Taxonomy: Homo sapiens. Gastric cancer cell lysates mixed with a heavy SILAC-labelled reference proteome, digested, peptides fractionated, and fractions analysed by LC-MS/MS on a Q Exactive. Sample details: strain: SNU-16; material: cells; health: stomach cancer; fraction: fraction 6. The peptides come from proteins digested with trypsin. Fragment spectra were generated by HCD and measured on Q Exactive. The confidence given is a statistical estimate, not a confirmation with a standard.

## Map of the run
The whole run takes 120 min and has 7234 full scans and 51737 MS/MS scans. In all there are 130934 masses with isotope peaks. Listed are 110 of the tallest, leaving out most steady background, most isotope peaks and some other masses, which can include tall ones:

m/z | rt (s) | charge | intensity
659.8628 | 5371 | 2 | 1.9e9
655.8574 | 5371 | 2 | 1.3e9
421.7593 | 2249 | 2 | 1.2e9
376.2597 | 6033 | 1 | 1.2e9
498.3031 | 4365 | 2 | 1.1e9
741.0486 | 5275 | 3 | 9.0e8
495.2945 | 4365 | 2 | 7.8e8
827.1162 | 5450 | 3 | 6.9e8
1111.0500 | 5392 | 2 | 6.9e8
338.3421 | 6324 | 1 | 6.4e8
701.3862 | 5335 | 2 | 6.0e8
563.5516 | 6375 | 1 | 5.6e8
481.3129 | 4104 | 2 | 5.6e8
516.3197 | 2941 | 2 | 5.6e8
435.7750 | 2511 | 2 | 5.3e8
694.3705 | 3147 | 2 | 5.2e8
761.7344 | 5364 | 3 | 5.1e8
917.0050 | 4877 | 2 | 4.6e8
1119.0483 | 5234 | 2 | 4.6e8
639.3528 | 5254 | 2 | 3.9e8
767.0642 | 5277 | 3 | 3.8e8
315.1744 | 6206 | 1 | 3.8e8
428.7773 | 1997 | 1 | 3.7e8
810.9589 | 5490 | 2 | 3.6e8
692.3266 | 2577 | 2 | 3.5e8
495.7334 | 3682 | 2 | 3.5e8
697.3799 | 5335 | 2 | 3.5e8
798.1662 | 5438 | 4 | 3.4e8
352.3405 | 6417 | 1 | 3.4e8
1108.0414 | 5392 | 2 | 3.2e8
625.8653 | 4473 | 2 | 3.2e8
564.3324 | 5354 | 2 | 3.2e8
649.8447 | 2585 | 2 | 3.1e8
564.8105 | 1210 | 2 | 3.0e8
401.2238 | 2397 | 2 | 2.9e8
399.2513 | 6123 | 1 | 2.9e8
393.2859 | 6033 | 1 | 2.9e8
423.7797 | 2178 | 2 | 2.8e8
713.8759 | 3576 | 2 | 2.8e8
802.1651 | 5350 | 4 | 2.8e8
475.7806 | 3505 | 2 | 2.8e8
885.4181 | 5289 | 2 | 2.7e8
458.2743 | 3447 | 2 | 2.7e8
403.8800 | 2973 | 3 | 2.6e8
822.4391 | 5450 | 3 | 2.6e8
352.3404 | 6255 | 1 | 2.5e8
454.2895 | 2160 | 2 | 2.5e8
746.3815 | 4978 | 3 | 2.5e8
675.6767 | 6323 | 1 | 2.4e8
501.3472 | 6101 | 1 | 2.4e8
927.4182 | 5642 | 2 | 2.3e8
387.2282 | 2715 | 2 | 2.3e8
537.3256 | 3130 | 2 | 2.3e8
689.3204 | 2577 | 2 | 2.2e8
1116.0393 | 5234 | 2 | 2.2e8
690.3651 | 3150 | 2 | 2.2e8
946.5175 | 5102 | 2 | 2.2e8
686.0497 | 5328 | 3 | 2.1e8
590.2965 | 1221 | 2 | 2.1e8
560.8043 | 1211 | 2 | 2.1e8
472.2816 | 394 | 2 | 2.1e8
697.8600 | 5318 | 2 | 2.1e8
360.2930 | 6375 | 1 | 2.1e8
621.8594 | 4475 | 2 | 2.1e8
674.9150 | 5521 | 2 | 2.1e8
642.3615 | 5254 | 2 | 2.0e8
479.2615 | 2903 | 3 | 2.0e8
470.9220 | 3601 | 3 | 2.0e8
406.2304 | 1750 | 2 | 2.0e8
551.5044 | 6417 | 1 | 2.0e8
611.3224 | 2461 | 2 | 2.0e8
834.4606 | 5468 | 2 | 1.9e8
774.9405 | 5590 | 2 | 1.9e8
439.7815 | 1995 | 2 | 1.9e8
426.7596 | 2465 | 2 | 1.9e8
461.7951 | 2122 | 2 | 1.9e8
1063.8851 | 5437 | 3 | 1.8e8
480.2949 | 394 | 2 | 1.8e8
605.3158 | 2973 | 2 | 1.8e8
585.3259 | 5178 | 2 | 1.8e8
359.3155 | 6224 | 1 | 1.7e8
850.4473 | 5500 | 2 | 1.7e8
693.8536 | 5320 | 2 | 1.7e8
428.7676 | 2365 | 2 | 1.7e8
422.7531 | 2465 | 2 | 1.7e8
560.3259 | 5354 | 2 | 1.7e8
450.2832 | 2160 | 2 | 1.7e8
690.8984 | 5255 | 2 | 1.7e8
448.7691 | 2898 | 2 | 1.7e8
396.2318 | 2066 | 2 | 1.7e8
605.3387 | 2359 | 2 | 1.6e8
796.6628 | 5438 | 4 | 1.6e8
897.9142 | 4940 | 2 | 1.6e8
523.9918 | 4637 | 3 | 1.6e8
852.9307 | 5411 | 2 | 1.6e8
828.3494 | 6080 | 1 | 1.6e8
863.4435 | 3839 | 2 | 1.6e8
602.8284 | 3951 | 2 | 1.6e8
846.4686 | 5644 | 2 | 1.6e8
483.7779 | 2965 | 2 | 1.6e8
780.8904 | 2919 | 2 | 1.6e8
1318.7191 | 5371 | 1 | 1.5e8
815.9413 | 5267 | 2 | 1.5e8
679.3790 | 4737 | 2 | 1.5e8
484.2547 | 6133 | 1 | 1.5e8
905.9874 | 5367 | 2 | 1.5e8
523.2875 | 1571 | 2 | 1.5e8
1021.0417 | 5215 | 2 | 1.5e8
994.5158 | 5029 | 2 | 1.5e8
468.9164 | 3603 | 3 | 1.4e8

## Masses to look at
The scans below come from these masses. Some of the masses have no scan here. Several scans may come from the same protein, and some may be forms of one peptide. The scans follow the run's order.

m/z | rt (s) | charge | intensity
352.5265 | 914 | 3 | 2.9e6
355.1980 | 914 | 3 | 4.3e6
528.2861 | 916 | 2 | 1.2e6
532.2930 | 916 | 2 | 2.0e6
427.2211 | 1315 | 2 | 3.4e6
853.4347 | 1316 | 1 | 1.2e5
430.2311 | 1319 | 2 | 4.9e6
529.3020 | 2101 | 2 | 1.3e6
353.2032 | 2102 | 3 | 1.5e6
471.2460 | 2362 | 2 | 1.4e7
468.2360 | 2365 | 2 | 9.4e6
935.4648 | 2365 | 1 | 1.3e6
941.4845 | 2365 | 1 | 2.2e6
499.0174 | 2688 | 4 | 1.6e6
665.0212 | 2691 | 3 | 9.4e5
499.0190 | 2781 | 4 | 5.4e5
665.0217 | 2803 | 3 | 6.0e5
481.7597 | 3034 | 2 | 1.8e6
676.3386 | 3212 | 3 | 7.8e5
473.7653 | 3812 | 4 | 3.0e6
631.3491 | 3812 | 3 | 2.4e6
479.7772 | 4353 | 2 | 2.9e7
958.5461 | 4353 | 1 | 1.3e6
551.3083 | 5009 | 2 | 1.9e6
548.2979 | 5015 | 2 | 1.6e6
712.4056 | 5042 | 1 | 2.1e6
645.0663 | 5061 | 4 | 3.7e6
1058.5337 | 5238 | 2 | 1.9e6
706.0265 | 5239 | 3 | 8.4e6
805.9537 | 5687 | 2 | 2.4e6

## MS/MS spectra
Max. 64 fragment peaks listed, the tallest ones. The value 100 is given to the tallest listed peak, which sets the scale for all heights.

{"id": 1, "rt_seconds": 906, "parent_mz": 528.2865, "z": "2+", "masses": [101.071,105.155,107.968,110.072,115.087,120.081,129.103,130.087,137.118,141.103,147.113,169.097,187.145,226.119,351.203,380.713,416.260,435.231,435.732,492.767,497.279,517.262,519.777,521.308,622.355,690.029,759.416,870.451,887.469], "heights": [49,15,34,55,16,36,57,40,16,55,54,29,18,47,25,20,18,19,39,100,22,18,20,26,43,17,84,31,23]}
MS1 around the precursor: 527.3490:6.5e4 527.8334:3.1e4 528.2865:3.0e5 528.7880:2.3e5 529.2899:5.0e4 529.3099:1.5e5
Candidate: APQHTAVGFK (very high, 99%)
Annotated peaks: 101.071 -> immonium Q, 110.072 -> immonium H, 120.081 -> immonium F, 129.103 -> y1-H2O, 130.087 -> y1-NH3, 141.103 -> a2, 147.113 -> y1, 169.097 -> b2, 226.119 -> internal PQ, 351.203 -> y3, 435.231 -> y8-H2O++, 435.732 -> y8-NH3++, 492.767 -> y9++, 519.777 -> precursor-NH3++, 521.308 -> y5, 622.355 -> y6, 759.416 -> y7, 870.451 -> y8-NH3, 887.469 -> y8

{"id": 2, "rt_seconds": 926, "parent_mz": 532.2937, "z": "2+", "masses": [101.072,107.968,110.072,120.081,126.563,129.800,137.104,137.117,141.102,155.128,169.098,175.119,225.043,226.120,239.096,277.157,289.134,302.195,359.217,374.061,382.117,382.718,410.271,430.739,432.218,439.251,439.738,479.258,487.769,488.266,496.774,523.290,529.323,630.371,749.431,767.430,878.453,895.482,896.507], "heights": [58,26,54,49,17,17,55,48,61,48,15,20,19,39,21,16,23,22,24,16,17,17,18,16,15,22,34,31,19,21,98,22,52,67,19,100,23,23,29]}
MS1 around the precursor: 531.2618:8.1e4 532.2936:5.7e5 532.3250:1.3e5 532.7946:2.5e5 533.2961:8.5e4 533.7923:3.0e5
Compared with scan 1, this peptide measures about 8.01 Da heavier. The peaks in common include scan 1's b2. Moved by the same mass: that scan's y1 to 155.128, y3 to 359.217, y5 to 529.323, y6 to 630.371, y7 to 767.430.
Candidate: APQHTAVGFK[Label:13C(6)15N(2)] (very high, 99%)
Annotated peaks: 101.072 -> immonium Q, 110.072 -> immonium H, 120.081 -> immonium F, 137.117 -> y1-H2O, 141.102 -> a2, 155.128 -> y1, 169.098 -> b2, 226.120 -> internal PQ, 302.195 -> y2, 359.217 -> y3, 439.738 -> y8-NH3++, 487.769 -> y9-H2O++, 488.266 -> y9-NH3++, 496.774 -> y9++, 523.290 -> precursor-H2O++, 529.323 -> y5, 630.371 -> y6, 767.430 -> y7, 878.453 -> y8-NH3, 895.482 -> y8

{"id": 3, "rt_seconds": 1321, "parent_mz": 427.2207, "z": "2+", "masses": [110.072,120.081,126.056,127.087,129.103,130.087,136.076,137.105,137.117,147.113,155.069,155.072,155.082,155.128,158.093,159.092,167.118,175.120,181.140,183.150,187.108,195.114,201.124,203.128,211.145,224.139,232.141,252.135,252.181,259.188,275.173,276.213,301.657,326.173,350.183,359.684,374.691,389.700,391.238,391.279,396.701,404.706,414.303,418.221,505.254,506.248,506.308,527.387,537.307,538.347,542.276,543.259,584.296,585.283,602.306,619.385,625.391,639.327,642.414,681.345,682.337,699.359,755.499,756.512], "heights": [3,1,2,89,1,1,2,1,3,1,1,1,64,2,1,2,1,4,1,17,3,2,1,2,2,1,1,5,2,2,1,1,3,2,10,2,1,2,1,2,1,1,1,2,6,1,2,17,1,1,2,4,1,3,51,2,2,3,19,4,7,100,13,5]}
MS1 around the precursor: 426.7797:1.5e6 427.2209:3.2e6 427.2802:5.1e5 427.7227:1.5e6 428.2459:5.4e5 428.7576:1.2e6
Candidate: GPPPSWGR (very high, 99%)
Annotated peaks: 127.087 -> a2, 155.082 -> b2, 158.093 -> y1-NH3, 159.092 -> immonium W, 167.118 -> internal PP-CO, 175.120 -> y1, 195.114 -> internal PP, 224.139 -> a3, 232.141 -> y2, 252.135 -> b3, 301.657 -> y5++, 350.183 -> y6++, 418.221 -> y3, 505.254 -> y4, 584.296 -> y5-H2O, 585.283 -> y5-NH3, 602.306 -> y5, 681.345 -> y6-H2O, 682.337 -> y6-NH3, 699.359 -> y6

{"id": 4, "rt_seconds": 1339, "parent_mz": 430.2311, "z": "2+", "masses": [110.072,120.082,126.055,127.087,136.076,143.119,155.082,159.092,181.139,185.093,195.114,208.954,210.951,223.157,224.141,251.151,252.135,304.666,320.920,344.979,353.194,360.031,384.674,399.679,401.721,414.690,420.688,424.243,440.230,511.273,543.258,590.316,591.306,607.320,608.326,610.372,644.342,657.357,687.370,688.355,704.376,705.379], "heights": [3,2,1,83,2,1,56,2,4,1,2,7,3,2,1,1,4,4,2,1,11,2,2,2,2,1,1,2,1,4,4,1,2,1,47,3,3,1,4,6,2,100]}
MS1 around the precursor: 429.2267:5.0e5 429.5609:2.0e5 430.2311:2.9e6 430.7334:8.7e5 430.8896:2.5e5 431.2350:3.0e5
Against scan 3, this peptide measures about 6.02 Da heavier. Shared peaks include scan 3's b2 and b3. Shifted by that mass, divided by the ion's charge: that scan's y1 to 181.139, y3 to 424.243, y4 to 511.273, y5 to 608.326, y5++ to 304.666.
Candidate: GPPPSWGR[Label:13C(6)] (very high, 99%)
Annotated peaks: 127.087 -> a2, 155.082 -> b2, 159.092 -> immonium W, 181.139 -> y1, 185.093 -> internal PS, 195.114 -> internal PP, 224.141 -> a3, 252.135 -> b3, 304.666 -> y5++, 353.194 -> y6++, 401.721 -> y7++, 424.243 -> y3, 511.273 -> y4, 590.316 -> y5-H2O, 591.306 -> y5-NH3, 608.326 -> y5, 687.370 -> y6-H2O, 688.355 -> y6-NH3, 705.379 -> y6

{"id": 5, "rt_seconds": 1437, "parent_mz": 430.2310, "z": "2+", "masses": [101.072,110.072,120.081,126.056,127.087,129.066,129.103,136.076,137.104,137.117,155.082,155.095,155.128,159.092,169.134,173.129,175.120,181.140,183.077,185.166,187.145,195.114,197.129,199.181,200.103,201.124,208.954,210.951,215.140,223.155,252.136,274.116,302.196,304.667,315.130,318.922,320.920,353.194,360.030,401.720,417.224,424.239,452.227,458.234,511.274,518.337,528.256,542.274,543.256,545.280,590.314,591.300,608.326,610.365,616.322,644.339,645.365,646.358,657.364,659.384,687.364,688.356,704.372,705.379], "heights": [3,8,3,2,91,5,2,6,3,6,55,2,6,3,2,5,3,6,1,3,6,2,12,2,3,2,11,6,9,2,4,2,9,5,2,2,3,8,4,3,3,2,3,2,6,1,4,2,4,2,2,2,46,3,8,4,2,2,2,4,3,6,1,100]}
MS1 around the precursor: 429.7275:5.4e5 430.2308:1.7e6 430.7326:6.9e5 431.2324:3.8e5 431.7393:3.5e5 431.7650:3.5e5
Same precursor as scan 4, but 2 min later. Shared peaks include scan 4's y1, y3, y4, y5, y5++, y6, y6++ and y7++.
Candidate: GPPPSWGR[Label:13C(6)] (very high, 99%)
Annotated peaks: 127.087 -> a2, 155.082 -> b2, 159.092 -> immonium W, 181.140 -> y1, 195.114 -> internal PP, 252.136 -> b3, 304.667 -> y5++, 353.194 -> y6++, 401.720 -> y7++, 424.239 -> y3, 511.274 -> y4, 590.314 -> y5-H2O, 591.300 -> y5-NH3, 608.326 -> y5, 687.364 -> y6-H2O, 688.356 -> y6-NH3, 705.379 -> y6

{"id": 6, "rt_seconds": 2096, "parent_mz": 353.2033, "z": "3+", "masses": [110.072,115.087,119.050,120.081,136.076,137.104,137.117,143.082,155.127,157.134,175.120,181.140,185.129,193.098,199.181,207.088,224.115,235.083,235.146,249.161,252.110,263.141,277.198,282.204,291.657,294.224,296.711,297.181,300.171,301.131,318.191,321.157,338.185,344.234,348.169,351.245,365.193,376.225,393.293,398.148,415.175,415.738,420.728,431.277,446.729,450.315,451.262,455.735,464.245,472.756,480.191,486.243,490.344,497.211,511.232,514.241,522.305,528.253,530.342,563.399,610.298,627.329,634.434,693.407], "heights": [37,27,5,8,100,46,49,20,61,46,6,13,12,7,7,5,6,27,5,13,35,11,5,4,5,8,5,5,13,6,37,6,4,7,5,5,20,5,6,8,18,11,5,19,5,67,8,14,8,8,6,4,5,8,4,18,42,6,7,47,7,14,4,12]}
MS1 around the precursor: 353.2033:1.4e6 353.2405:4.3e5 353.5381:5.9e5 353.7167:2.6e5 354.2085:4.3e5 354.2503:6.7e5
Candidate: LNHYVLYK[Label:13C(6)15N(2)] (very high, 99%)
Annotated peaks: 110.072 -> immonium H, 136.076 -> immonium Y, 137.117 -> y1-H2O, 155.127 -> y1, 318.191 -> y2, 348.169 -> b3-NH3, 365.193 -> b3, 376.225 -> internal YVL, 415.175 -> internal NHY, 415.738 -> y6++, 431.277 -> y3, 464.245 -> y7-NH3++, 472.756 -> y7++, 511.232 -> b4-NH3, 514.241 -> internal NHYV, 528.253 -> b4, 530.342 -> y4, 610.298 -> b5-NH3, 627.329 -> b5, 693.407 -> y5

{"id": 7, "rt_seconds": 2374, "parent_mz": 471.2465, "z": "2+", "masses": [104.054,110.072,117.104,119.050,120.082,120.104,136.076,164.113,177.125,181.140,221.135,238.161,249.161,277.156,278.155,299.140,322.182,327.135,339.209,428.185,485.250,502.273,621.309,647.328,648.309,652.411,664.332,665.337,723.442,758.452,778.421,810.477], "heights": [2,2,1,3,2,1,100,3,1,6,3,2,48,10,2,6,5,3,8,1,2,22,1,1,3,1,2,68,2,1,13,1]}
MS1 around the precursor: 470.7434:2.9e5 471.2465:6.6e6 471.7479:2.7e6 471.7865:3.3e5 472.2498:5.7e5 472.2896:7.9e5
Candidate: YLYYTGR[Label:13C(6)] (very high, 99%)
Annotated peaks: 136.076 -> immonium Y, 164.113 -> y1-NH3, 181.140 -> y1, 221.135 -> y2-NH3, 238.161 -> y2, 249.161 -> a2, 277.156 -> b2, 299.140 -> internal YY-CO, 322.182 -> y3-NH3, 327.135 -> internal YY, 339.209 -> y3, 428.185 -> internal YYT, 485.250 -> y4-NH3, 502.273 -> y4, 647.328 -> y5-H2O, 648.309 -> y5-NH3, 665.337 -> y5, 778.421 -> y6

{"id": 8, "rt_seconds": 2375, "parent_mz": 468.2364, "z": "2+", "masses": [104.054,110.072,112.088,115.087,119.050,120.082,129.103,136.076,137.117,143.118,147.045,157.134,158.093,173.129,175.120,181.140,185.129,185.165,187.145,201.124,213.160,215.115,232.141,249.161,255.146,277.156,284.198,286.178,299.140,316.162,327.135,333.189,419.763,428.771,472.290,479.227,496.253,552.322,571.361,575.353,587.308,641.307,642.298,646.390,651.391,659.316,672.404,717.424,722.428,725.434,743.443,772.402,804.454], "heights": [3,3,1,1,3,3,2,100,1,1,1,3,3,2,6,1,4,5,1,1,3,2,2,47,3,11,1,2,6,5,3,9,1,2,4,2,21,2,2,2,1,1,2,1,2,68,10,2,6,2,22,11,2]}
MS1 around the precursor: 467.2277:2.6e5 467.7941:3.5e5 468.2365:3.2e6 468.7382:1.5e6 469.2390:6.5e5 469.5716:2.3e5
Against scan 7, the neutral mass is about 6.02 Da lighter. The peaks in common include that scan's b2. Shifted by that mass: that scan's y1 to 175.120, y2 to 232.141, y3 to 333.189, y4 to 496.253, y5 to 659.316.
Candidate: YLYYTGR (very high, 99%)
Annotated peaks: 112.088 -> immonium R-NH3, 136.076 -> immonium Y, 158.093 -> y1-NH3, 175.120 -> y1, 215.115 -> y2-NH3, 232.141 -> y2, 249.161 -> a2, 277.156 -> b2, 299.140 -> internal YY-CO, 316.162 -> y3-NH3, 327.135 -> internal YY, 333.189 -> y3, 479.227 -> y4-NH3, 496.253 -> y4, 641.307 -> y5-H2O, 659.316 -> y5, 772.402 -> y6

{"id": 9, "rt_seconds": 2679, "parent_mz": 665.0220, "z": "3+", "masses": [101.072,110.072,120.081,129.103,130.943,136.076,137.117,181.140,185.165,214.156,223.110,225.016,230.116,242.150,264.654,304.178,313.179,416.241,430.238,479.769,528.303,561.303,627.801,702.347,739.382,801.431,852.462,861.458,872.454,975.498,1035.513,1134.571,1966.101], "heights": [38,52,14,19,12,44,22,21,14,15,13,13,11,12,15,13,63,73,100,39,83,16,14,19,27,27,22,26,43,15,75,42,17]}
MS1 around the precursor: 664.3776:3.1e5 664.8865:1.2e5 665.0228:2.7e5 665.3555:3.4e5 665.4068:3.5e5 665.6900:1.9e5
Candidate: R[Label:13C(6)]HEVPPHVYAVTEGAYR[Label:13C(6)] (very high, 99%)
Annotated peaks: 110.072 -> immonium H, 136.076 -> immonium Y, 181.140 -> y1, 264.654 -> b4++, 304.178 -> b5-H2O++, 313.179 -> b5++, 430.238 -> b7++, 479.769 -> b8++, 528.303 -> b4, 561.303 -> b9++, 702.347 -> y6, 801.431 -> y7, 872.454 -> y8, 1035.513 -> y9, 1134.571 -> y10

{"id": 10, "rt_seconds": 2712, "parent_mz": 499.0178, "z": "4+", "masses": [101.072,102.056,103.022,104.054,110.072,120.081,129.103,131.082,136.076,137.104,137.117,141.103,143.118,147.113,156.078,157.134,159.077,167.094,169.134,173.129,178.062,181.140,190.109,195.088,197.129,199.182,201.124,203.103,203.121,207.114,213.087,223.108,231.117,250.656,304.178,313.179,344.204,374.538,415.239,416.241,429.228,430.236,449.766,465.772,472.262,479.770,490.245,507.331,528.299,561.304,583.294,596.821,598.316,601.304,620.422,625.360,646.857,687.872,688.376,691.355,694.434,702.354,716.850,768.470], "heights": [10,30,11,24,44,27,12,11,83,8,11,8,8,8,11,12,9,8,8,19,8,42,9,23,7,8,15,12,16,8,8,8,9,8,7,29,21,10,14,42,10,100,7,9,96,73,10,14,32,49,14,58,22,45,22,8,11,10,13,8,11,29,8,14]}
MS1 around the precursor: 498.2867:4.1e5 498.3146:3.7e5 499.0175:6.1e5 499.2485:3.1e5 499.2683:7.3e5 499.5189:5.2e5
Same neutral mass as scan 9, in a different charge state. Shared peaks include that scan's b4, b5++, b7++, b8++, b9++, y1 and y6.
Candidate: R[Label:13C(6)]HEVPPHVYAVTEGAYR[Label:13C(6)] (very high, 99%)
Annotated peaks: 102.056 -> immonium E, 110.072 -> immonium H, 136.076 -> immonium Y, 169.134 -> internal VP-CO, 173.129 -> internal VT-CO, 181.140 -> y1, 197.129 -> internal VP, 201.124 -> internal VT, 304.178 -> b5-H2O++, 313.179 -> b5++, 344.204 -> y2, 374.538 -> b9+++, 415.239 -> y3, 429.228 -> b3, 430.236 -> b7++, 472.262 -> y4, 479.770 -> b8++, 528.299 -> b4, 561.304 -> b9++, 583.294 -> y5-H2O, 596.821 -> b10++, 601.304 -> y5, 687.872 -> b12-H2O++, 688.376 -> b12-H2O++ iso1, 702.354 -> y6

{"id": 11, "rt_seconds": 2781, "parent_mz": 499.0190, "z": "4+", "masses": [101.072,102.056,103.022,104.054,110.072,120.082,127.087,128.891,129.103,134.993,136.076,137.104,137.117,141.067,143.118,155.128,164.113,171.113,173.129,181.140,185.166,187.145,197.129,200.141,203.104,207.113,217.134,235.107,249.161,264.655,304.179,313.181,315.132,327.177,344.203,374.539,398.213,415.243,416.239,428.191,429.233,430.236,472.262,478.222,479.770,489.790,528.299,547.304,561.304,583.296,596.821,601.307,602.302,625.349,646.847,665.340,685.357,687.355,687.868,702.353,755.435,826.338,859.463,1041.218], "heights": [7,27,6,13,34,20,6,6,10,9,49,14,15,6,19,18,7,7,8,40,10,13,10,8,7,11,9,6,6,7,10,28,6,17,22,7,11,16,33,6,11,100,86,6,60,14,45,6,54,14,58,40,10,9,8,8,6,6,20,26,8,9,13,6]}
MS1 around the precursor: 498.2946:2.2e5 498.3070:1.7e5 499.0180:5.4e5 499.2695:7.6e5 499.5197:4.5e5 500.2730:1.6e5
Same neutral mass as scan 9, at another charge, but 2 min later. Shared peaks include scan 9's b4, b4++, b5++, b7++, b8++, b9++, y1 and y6.
Candidate: R[Label:13C(6)]HEVPPHVYAVTEGAYR[Label:13C(6)] (very high, 99%)
Annotated peaks: 102.056 -> immonium E, 110.072 -> immonium H, 136.076 -> immonium Y, 143.118 -> internal AV-CO, 164.113 -> y1-NH3, 171.113 -> internal AV, 181.140 -> y1, 197.129 -> internal VP, 207.113 -> internal YA-CO, 235.107 -> internal YA, 264.655 -> b4++, 304.179 -> b5-H2O++, 313.181 -> b5++, 327.177 -> y2-NH3, 344.203 -> y2, 374.539 -> b9+++, 398.213 -> b10+++, 415.243 -> y3, 429.233 -> b3, 430.236 -> b7++, 472.262 -> y4, 479.770 -> b8++, 528.299 -> b4, 561.304 -> b9++, 583.296 -> y5-H2O, 596.821 -> b10++, 601.307 -> y5, 625.349 -> b5, 665.340 -> internal PPHVYA, 687.868 -> b12-H2O++, 702.353 -> y6, 859.463 -> b7

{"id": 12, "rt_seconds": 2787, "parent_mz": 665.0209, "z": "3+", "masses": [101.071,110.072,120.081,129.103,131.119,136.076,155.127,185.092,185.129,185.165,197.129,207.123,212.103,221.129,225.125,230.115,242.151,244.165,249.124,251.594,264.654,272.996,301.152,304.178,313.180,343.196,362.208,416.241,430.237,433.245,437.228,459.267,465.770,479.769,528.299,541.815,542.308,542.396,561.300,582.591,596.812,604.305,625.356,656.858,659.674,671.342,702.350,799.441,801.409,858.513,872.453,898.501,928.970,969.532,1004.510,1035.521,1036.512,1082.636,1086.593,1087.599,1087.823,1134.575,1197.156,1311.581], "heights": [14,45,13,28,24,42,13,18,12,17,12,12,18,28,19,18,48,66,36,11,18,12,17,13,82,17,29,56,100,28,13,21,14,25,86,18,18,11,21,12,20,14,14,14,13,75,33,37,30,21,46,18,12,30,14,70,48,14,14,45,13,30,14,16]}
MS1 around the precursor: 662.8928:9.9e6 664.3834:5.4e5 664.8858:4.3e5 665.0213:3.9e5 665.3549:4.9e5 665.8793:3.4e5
The same neutral mass as scan 10, at another charge. Shared peaks include scan 10's b4, b5++, b7++, b8++, b9++, b10++ and y6.
Candidate: R[Label:13C(6)]HEVPPHVYAVTEGAYR[Label:13C(6)] (very high, 99%)
Annotated peaks: 110.072 -> immonium H, 136.076 -> immonium Y, 264.654 -> b4++, 301.152 -> y5++, 304.178 -> b5-H2O++, 313.180 -> b5++, 430.237 -> b7++, 433.245 -> internal VYAV, 479.769 -> b8++, 528.299 -> b4, 561.300 -> b9++, 596.812 -> b10++, 625.356 -> b5, 702.350 -> y6, 801.409 -> y7, 872.453 -> y8, 1035.521 -> y9, 1134.575 -> y10

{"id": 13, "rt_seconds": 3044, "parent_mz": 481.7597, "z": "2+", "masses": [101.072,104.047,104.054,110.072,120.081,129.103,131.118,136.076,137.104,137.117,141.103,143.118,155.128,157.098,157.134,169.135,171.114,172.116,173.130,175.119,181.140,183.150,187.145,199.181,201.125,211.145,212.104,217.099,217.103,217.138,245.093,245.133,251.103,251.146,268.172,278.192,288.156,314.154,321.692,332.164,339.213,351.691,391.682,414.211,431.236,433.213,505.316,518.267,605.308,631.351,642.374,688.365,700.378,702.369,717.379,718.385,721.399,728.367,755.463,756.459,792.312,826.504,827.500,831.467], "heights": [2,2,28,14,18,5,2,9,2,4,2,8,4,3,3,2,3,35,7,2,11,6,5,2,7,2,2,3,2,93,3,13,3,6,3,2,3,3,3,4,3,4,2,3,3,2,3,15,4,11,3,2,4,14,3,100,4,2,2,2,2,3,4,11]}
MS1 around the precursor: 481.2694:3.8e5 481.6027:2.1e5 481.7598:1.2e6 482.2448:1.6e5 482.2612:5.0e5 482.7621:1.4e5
Candidate: MISLSYSR[Label:13C(6)] (very high, 99%)
Annotated peaks: 104.054 -> immonium M, 136.076 -> immonium Y, 173.130 -> internal IS-CO, 181.140 -> y1, 201.125 -> internal IS, 217.138 -> a2, 245.133 -> b2, 251.103 -> internal SY, 251.146 -> y2-NH3, 268.172 -> y2, 288.156 -> internal SLS, 314.154 -> b3-H2O, 332.164 -> b3, 414.211 -> y3-NH3, 431.236 -> y3, 518.267 -> y4, 631.351 -> y5, 700.378 -> y6-H2O, 718.385 -> y6, 831.467 -> y7

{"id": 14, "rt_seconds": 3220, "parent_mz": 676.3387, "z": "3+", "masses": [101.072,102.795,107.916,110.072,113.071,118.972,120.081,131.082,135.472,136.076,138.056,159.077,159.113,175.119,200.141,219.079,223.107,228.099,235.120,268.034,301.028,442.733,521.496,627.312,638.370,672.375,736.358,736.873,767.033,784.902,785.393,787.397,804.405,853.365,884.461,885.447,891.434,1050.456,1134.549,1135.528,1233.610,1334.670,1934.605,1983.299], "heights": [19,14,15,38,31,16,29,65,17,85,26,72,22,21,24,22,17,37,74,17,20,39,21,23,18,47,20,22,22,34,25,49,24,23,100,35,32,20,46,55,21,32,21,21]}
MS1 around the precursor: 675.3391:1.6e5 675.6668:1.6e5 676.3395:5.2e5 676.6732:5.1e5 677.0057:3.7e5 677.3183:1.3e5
Candidate: ASSAAAPHTVSYPDNLTYR[Label:13C(6)] (very high, 99%)
Annotated peaks: 110.072 -> immonium H, 131.082 -> a2, 136.076 -> immonium Y, 159.077 -> b2, 228.099 -> b3-H2O, 235.120 -> internal PH, 442.733 -> y7++, 672.375 -> y5, 736.358 -> y12++, 784.902 -> y13++, 787.397 -> y6, 884.461 -> y7, 891.434 -> y16++, 1134.549 -> y9, 1233.610 -> y10, 1334.670 -> y11

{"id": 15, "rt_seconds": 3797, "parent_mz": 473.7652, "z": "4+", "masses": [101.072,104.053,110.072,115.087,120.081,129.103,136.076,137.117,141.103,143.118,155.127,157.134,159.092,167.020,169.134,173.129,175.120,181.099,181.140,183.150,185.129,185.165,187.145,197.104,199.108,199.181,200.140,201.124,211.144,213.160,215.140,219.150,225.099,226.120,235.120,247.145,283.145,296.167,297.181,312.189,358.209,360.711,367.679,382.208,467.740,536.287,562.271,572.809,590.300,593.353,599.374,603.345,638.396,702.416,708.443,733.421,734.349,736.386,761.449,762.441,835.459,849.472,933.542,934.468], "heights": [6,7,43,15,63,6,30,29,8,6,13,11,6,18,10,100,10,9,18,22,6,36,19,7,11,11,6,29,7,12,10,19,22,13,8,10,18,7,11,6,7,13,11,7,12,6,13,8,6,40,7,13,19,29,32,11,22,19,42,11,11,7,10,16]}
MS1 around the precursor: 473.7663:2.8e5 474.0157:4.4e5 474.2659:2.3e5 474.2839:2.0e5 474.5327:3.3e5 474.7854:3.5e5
Candidate: VISHPTLPISITAHEDR[Label:13C(6)] (very high, 99%)
Annotated peaks: 110.072 -> immonium H, 181.140 -> y1, 185.165 -> a2, 213.160 -> b2, 283.145 -> y7+++, 296.167 -> y2, 367.679 -> y6++, 382.208 -> y10+++, 467.740 -> y8++, 562.271 -> y4, 572.809 -> y10++, 734.349 -> y6, 934.468 -> y8

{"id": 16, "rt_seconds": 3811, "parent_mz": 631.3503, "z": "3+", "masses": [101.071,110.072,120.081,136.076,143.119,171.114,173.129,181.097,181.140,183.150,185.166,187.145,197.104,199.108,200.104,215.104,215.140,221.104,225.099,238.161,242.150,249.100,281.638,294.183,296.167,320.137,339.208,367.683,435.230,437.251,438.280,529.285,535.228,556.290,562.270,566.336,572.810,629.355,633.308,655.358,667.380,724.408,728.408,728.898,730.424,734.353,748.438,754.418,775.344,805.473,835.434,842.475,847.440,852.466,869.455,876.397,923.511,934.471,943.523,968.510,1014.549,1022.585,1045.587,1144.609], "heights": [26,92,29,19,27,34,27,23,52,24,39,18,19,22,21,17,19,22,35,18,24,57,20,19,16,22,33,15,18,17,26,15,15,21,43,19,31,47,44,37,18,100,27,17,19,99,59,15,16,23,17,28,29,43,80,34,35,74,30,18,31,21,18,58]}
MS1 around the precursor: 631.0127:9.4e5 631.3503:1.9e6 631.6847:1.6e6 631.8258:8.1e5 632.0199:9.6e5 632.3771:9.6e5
The same neutral mass as scan 15, at another charge and at about the same time. Recurring here: that scan's y1, y2, y4, y6, y6++, y8 and y10++.
Candidate: VISHPTLPISITAHEDR[Label:13C(6)] (very high, 99%)
Annotated peaks: 110.072 -> immonium H, 181.140 -> y1, 185.166 -> a2, 281.638 -> y4++, 296.167 -> y2, 367.683 -> y6++, 437.251 -> b4, 562.270 -> y4, 572.810 -> y10++, 629.355 -> y11++, 633.308 -> y5, 728.408 -> y13++, 730.424 -> b7-H2O, 734.353 -> y6, 748.438 -> b7, 847.440 -> y7, 934.471 -> y8, 1144.609 -> y10

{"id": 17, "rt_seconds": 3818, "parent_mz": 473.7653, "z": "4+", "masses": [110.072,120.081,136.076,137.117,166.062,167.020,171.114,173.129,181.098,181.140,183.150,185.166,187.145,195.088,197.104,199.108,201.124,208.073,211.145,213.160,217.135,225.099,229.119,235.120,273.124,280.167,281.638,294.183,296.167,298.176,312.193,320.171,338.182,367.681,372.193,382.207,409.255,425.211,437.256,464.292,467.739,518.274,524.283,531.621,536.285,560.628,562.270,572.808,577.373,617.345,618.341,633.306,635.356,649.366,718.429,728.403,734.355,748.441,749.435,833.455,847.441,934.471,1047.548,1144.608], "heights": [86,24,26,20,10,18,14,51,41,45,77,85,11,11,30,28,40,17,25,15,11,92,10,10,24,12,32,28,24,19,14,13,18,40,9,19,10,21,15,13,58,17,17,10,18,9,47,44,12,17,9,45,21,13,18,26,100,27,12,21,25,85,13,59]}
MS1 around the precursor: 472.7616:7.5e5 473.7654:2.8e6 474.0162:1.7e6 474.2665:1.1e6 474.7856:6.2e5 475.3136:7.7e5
Same precursor as scan 15 and at about the same time. The peaks in common include that scan's y2, y4, y6, y6++, y8, y8++, y10++ and y10+++.
Candidate: VISHPTLPISITAHEDR[Label:13C(6)] (very high, 99%)
Annotated peaks: 110.072 -> immonium H, 171.114 -> internal PT-CO, 173.129 -> internal IS-CO, 181.098 -> internal PT-H2O, 181.140 -> y1, 183.150 -> internal LP-CO, 185.166 -> a2, 197.104 -> internal SH-CO, 199.108 -> internal PT, 201.124 -> internal IS, 211.145 -> internal LP, 213.160 -> b2, 225.099 -> internal SH, 235.120 -> internal HP, 273.124 -> y4-NH3++, 280.167 -> internal PIS-H2O, 281.638 -> y4++, 294.183 -> internal PTL-H2O, 296.167 -> y2, 298.176 -> internal PIS, 312.193 -> internal PTL, 320.171 -> internal ISH-H2O, 338.182 -> internal ISH, 367.681 -> y6++, 382.207 -> y10+++, 409.255 -> a4, 425.211 -> y3, 437.256 -> b4, 467.739 -> y8++, 524.283 -> y9++, 531.621 -> y14+++, 560.628 -> y15+++, 562.270 -> y4, 572.808 -> y10++, 617.345 -> b6-H2O, 633.306 -> y5, 635.356 -> b6, 728.403 -> y13++, 734.355 -> y6, 748.441 -> b7, 847.441 -> y7, 934.471 -> y8, 1047.548 -> y9, 1144.608 -> y10

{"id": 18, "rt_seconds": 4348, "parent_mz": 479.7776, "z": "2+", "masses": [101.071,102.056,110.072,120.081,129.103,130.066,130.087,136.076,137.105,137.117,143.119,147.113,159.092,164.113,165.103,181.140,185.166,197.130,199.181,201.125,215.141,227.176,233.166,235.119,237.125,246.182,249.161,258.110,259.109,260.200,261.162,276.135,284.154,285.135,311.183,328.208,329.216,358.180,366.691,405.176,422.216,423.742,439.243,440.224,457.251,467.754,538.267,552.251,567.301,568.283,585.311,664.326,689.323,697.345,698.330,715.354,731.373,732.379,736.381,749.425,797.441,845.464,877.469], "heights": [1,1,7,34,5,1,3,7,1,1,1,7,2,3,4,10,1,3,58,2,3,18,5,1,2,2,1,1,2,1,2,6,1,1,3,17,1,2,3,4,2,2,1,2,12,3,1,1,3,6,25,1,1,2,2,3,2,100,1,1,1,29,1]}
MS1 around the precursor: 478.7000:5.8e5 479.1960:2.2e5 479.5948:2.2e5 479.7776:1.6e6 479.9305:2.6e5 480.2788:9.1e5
Candidate: ILFQEFR[Label:13C(6)] (very high, 99%)
Annotated peaks: 101.071 -> immonium Q, 102.056 -> immonium E, 120.081 -> immonium F, 164.113 -> y1-NH3, 181.140 -> y1, 199.181 -> a2, 227.176 -> b2, 233.166 -> internal LF-CO, 258.110 -> internal QE, 261.162 -> internal LF, 276.135 -> internal FQ, 284.154 -> y4-H2O++, 311.183 -> y2-NH3, 328.208 -> y2, 358.180 -> y5-NH3++, 366.691 -> y5++, 405.176 -> internal FQE, 439.243 -> y3-H2O, 440.224 -> y3-NH3, 457.251 -> y3, 552.251 -> internal FQEF, 567.301 -> y4-H2O, 568.283 -> y4-NH3, 585.311 -> y4, 715.354 -> y5-NH3, 732.379 -> y5, 845.464 -> y6

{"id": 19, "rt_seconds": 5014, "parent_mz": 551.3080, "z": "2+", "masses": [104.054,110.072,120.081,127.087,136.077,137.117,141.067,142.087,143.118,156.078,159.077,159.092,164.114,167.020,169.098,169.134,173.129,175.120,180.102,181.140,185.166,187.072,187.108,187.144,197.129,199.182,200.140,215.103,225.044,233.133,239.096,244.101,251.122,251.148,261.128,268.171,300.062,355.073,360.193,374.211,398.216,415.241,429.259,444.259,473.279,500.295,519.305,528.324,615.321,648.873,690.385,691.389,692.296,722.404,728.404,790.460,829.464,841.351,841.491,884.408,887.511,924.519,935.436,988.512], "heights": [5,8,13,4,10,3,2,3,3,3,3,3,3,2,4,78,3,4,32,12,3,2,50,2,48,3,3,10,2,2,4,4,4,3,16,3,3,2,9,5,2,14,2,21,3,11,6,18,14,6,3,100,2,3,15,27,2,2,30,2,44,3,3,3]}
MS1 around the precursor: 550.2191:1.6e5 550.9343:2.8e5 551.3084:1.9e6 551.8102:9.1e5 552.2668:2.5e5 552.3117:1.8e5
Candidate: DVPVYLFSR[Label:13C(6)] (very high, 99%)
Annotated peaks: 120.081 -> immonium F, 136.077 -> immonium Y, 164.114 -> y1-NH3, 169.134 -> internal VP-CO, 181.140 -> y1, 187.108 -> a2, 197.129 -> internal VP, 215.103 -> b2, 251.148 -> y2-NH3, 268.171 -> y2, 360.193 -> internal PVY, 398.216 -> y3-NH3, 415.241 -> y3, 444.259 -> y7++, 473.279 -> internal PVYL, 528.324 -> y4, 691.389 -> y5, 790.460 -> y6, 887.511 -> y7

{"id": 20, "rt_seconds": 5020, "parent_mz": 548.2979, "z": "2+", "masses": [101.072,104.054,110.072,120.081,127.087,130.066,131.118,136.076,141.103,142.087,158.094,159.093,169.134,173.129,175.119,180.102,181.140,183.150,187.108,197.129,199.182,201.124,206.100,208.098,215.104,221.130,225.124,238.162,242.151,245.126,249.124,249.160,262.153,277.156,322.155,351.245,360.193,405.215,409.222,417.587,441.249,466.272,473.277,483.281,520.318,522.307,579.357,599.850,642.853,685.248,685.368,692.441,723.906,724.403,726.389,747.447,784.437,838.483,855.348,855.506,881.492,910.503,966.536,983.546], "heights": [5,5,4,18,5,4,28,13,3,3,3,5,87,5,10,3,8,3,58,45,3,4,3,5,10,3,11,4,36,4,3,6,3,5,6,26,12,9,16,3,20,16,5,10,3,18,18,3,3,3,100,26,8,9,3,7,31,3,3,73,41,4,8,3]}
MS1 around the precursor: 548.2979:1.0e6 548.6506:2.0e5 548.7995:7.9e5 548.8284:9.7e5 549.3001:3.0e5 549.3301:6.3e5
Compared with scan 19, this peptide measures about 6.02 Da lighter. Shared peaks include scan 19's b2. Shifted by that mass: that scan's y1 to 175.119, y2 to 262.153, y3 to 409.222, y4 to 522.307, y5 to 685.368.
Candidate: DVPVYLFSR (very high, 99%)
Annotated peaks: 120.081 -> immonium F, 136.076 -> immonium Y, 158.094 -> y1-NH3, 175.119 -> y1, 187.108 -> a2, 215.104 -> b2, 245.126 -> y2-NH3, 262.153 -> y2, 360.193 -> internal PVY, 409.222 -> y3, 441.249 -> y7++, 473.277 -> internal PVYL, 522.307 -> y4, 685.368 -> y5, 784.437 -> y6, 881.492 -> y7

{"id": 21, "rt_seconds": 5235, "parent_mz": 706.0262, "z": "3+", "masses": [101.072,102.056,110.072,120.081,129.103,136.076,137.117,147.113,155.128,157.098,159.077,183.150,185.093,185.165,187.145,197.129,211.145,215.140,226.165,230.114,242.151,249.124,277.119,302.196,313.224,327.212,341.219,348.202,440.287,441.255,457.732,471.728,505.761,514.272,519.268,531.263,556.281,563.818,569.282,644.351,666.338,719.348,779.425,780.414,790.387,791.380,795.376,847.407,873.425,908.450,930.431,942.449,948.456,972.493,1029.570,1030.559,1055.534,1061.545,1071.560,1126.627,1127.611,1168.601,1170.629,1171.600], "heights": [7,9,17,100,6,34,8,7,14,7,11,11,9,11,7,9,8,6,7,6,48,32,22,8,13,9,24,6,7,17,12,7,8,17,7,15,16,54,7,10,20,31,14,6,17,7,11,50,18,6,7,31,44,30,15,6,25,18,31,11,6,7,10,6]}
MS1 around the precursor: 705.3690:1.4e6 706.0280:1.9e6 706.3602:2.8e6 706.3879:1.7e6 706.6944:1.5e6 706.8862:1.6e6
Candidate: FEPIHGNFLLTGAYDNTAK[Label:13C(6)15N(2)] (very high, 99%)
Annotated peaks: 102.056 -> immonium E, 110.072 -> immonium H, 120.081 -> immonium F, 136.076 -> immonium Y, 137.117 -> y1-H2O, 155.128 -> y1, 159.077 -> internal TG, 183.150 -> internal PI-CO, 187.145 -> internal LT-CO, 197.129 -> internal LT-H2O, 211.145 -> internal PI, 215.140 -> internal LT, 226.165 -> y2, 230.114 -> internal TGA, 249.124 -> a2, 277.119 -> b2, 327.212 -> y3, 348.202 -> internal PIH, 441.255 -> y4, 471.728 -> b8++, 519.268 -> b9-H2O++, 556.281 -> y5, 666.338 -> internal PIHGNF, 719.348 -> y6, 790.387 -> y7, 795.376 -> b7, 847.407 -> y8, 930.431 -> y9-H2O, 942.449 -> b8, 948.456 -> y9, 1055.534 -> b9, 1061.545 -> y10, 1168.601 -> b10

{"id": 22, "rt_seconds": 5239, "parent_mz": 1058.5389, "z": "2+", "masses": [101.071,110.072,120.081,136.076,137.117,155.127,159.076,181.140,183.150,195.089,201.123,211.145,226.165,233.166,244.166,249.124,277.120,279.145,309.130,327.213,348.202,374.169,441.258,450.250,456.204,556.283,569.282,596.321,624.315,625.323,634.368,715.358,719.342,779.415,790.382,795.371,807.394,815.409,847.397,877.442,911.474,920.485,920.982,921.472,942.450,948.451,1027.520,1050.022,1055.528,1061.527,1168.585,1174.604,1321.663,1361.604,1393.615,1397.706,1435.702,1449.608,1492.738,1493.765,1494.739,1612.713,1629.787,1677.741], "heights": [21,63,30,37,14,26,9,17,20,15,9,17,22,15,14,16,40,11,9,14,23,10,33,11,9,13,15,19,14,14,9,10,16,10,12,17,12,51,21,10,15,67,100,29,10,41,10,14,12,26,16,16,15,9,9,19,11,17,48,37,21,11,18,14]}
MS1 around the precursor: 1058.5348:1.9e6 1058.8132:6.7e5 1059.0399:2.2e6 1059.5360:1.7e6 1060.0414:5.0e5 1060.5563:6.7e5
The same neutral mass as scan 21, in a different charge state and at about the same time. The peaks in common include that scan's y3, y4, y5, y6, y7, y8, y9 and y10.
Candidate: FEPIHGNFLLTGAYDNTAK[Label:13C(6)15N(2)] (very high, 99%)
Annotated peaks: 110.072 -> immonium H, 120.081 -> immonium F, 136.076 -> immonium Y, 137.117 -> y1-H2O, 155.127 -> y1, 159.076 -> internal TG, 183.150 -> internal PI-CO, 195.089 -> internal HG, 211.145 -> internal PI, 226.165 -> y2, 249.124 -> a2, 277.120 -> b2, 309.130 -> internal HGN, 327.213 -> y3, 348.202 -> internal PIH, 374.169 -> b3, 441.258 -> y4, 556.283 -> y5, 596.321 -> a5, 624.315 -> b5, 719.342 -> y6, 790.382 -> y7, 795.371 -> b7, 815.409 -> y15++, 847.397 -> y8, 911.474 -> y17-H2O++, 920.485 -> y17++, 920.982 -> y17++ iso1, 942.450 -> b8, 948.451 -> y9, 1050.022 -> precursor-NH3++, 1055.528 -> b9, 1061.527 -> y10, 1174.604 -> y11, 1321.663 -> y12, 1397.706 -> b13, 1435.702 -> y13, 1492.738 -> y14, 1629.787 -> y15

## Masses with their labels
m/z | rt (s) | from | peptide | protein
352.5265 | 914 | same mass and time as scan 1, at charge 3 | APQHTAVGFK | PSMD3
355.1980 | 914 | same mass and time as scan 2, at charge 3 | APQHTAVGFK[Label:13C(6)15N(2)] | PSMD3
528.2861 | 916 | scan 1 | APQHTAVGFK | PSMD3
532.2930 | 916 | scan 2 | APQHTAVGFK[Label:13C(6)15N(2)] | PSMD3
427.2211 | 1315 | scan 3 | GPPPSWGR | SRSF3
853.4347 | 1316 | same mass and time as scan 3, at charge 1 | GPPPSWGR | SRSF3
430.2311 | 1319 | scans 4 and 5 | GPPPSWGR[Label:13C(6)] | SRSF3
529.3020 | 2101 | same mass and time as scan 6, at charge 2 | LNHYVLYK[Label:13C(6)15N(2)] | PSMD3
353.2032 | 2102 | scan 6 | LNHYVLYK[Label:13C(6)15N(2)] | PSMD3
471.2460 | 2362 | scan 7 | YLYYTGR[Label:13C(6)] | PSMD3
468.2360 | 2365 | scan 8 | YLYYTGR | PSMD3
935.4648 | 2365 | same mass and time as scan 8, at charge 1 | YLYYTGR | PSMD3
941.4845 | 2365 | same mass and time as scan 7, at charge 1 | YLYYTGR[Label:13C(6)] | PSMD3
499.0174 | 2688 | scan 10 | R[Label:13C(6)]HEVPPHVYAVTEGAYR[Label:13C(6)] | MYH14
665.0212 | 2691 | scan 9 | R[Label:13C(6)]HEVPPHVYAVTEGAYR[Label:13C(6)] | MYH14
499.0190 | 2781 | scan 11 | R[Label:13C(6)]HEVPPHVYAVTEGAYR[Label:13C(6)] | MYH14
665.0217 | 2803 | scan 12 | R[Label:13C(6)]HEVPPHVYAVTEGAYR[Label:13C(6)] | MYH14
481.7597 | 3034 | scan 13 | MISLSYSR[Label:13C(6)] | PSMD3
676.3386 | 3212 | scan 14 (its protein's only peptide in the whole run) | ASSAAAPHTVSYPDNLTYR[Label:13C(6)] | DGAT1 (rests on one peptide)
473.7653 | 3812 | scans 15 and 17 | VISHPTLPISITAHEDR[Label:13C(6)] | STRN
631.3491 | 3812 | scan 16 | VISHPTLPISITAHEDR[Label:13C(6)] | STRN
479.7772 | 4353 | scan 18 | ILFQEFR[Label:13C(6)] | MYH14
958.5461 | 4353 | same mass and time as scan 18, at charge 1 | ILFQEFR[Label:13C(6)] | MYH14
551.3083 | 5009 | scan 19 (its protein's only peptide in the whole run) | DVPVYLFSR[Label:13C(6)] | PGM2L1 (rests on one peptide)
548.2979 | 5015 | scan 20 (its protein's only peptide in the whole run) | DVPVYLFSR | PGM2L1 (rests on one peptide)
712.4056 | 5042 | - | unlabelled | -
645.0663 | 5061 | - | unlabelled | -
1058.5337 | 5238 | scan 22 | FEPIHGNFLLTGAYDNTAK[Label:13C(6)15N(2)] | PRPF4
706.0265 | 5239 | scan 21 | FEPIHGNFLLTGAYDNTAK[Label:13C(6)15N(2)] | PRPF4
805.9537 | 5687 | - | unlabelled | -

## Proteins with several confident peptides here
- Scans 1, 2, 6, 7, 8 and 13: 4 peptides of 26S proteasome non-ATPase regulatory subunit 3 (PSMD3, O43242). These scans cover residues 108-115, 288-294, 316-325 and 409-416 of its 534 residues.
- Scans 9, 10, 11, 12 and 18: 2 peptides of Myosin-14 (MYH14, Q7Z406). These scans cover residues 167-183 and 736-742 of its 1995 residues.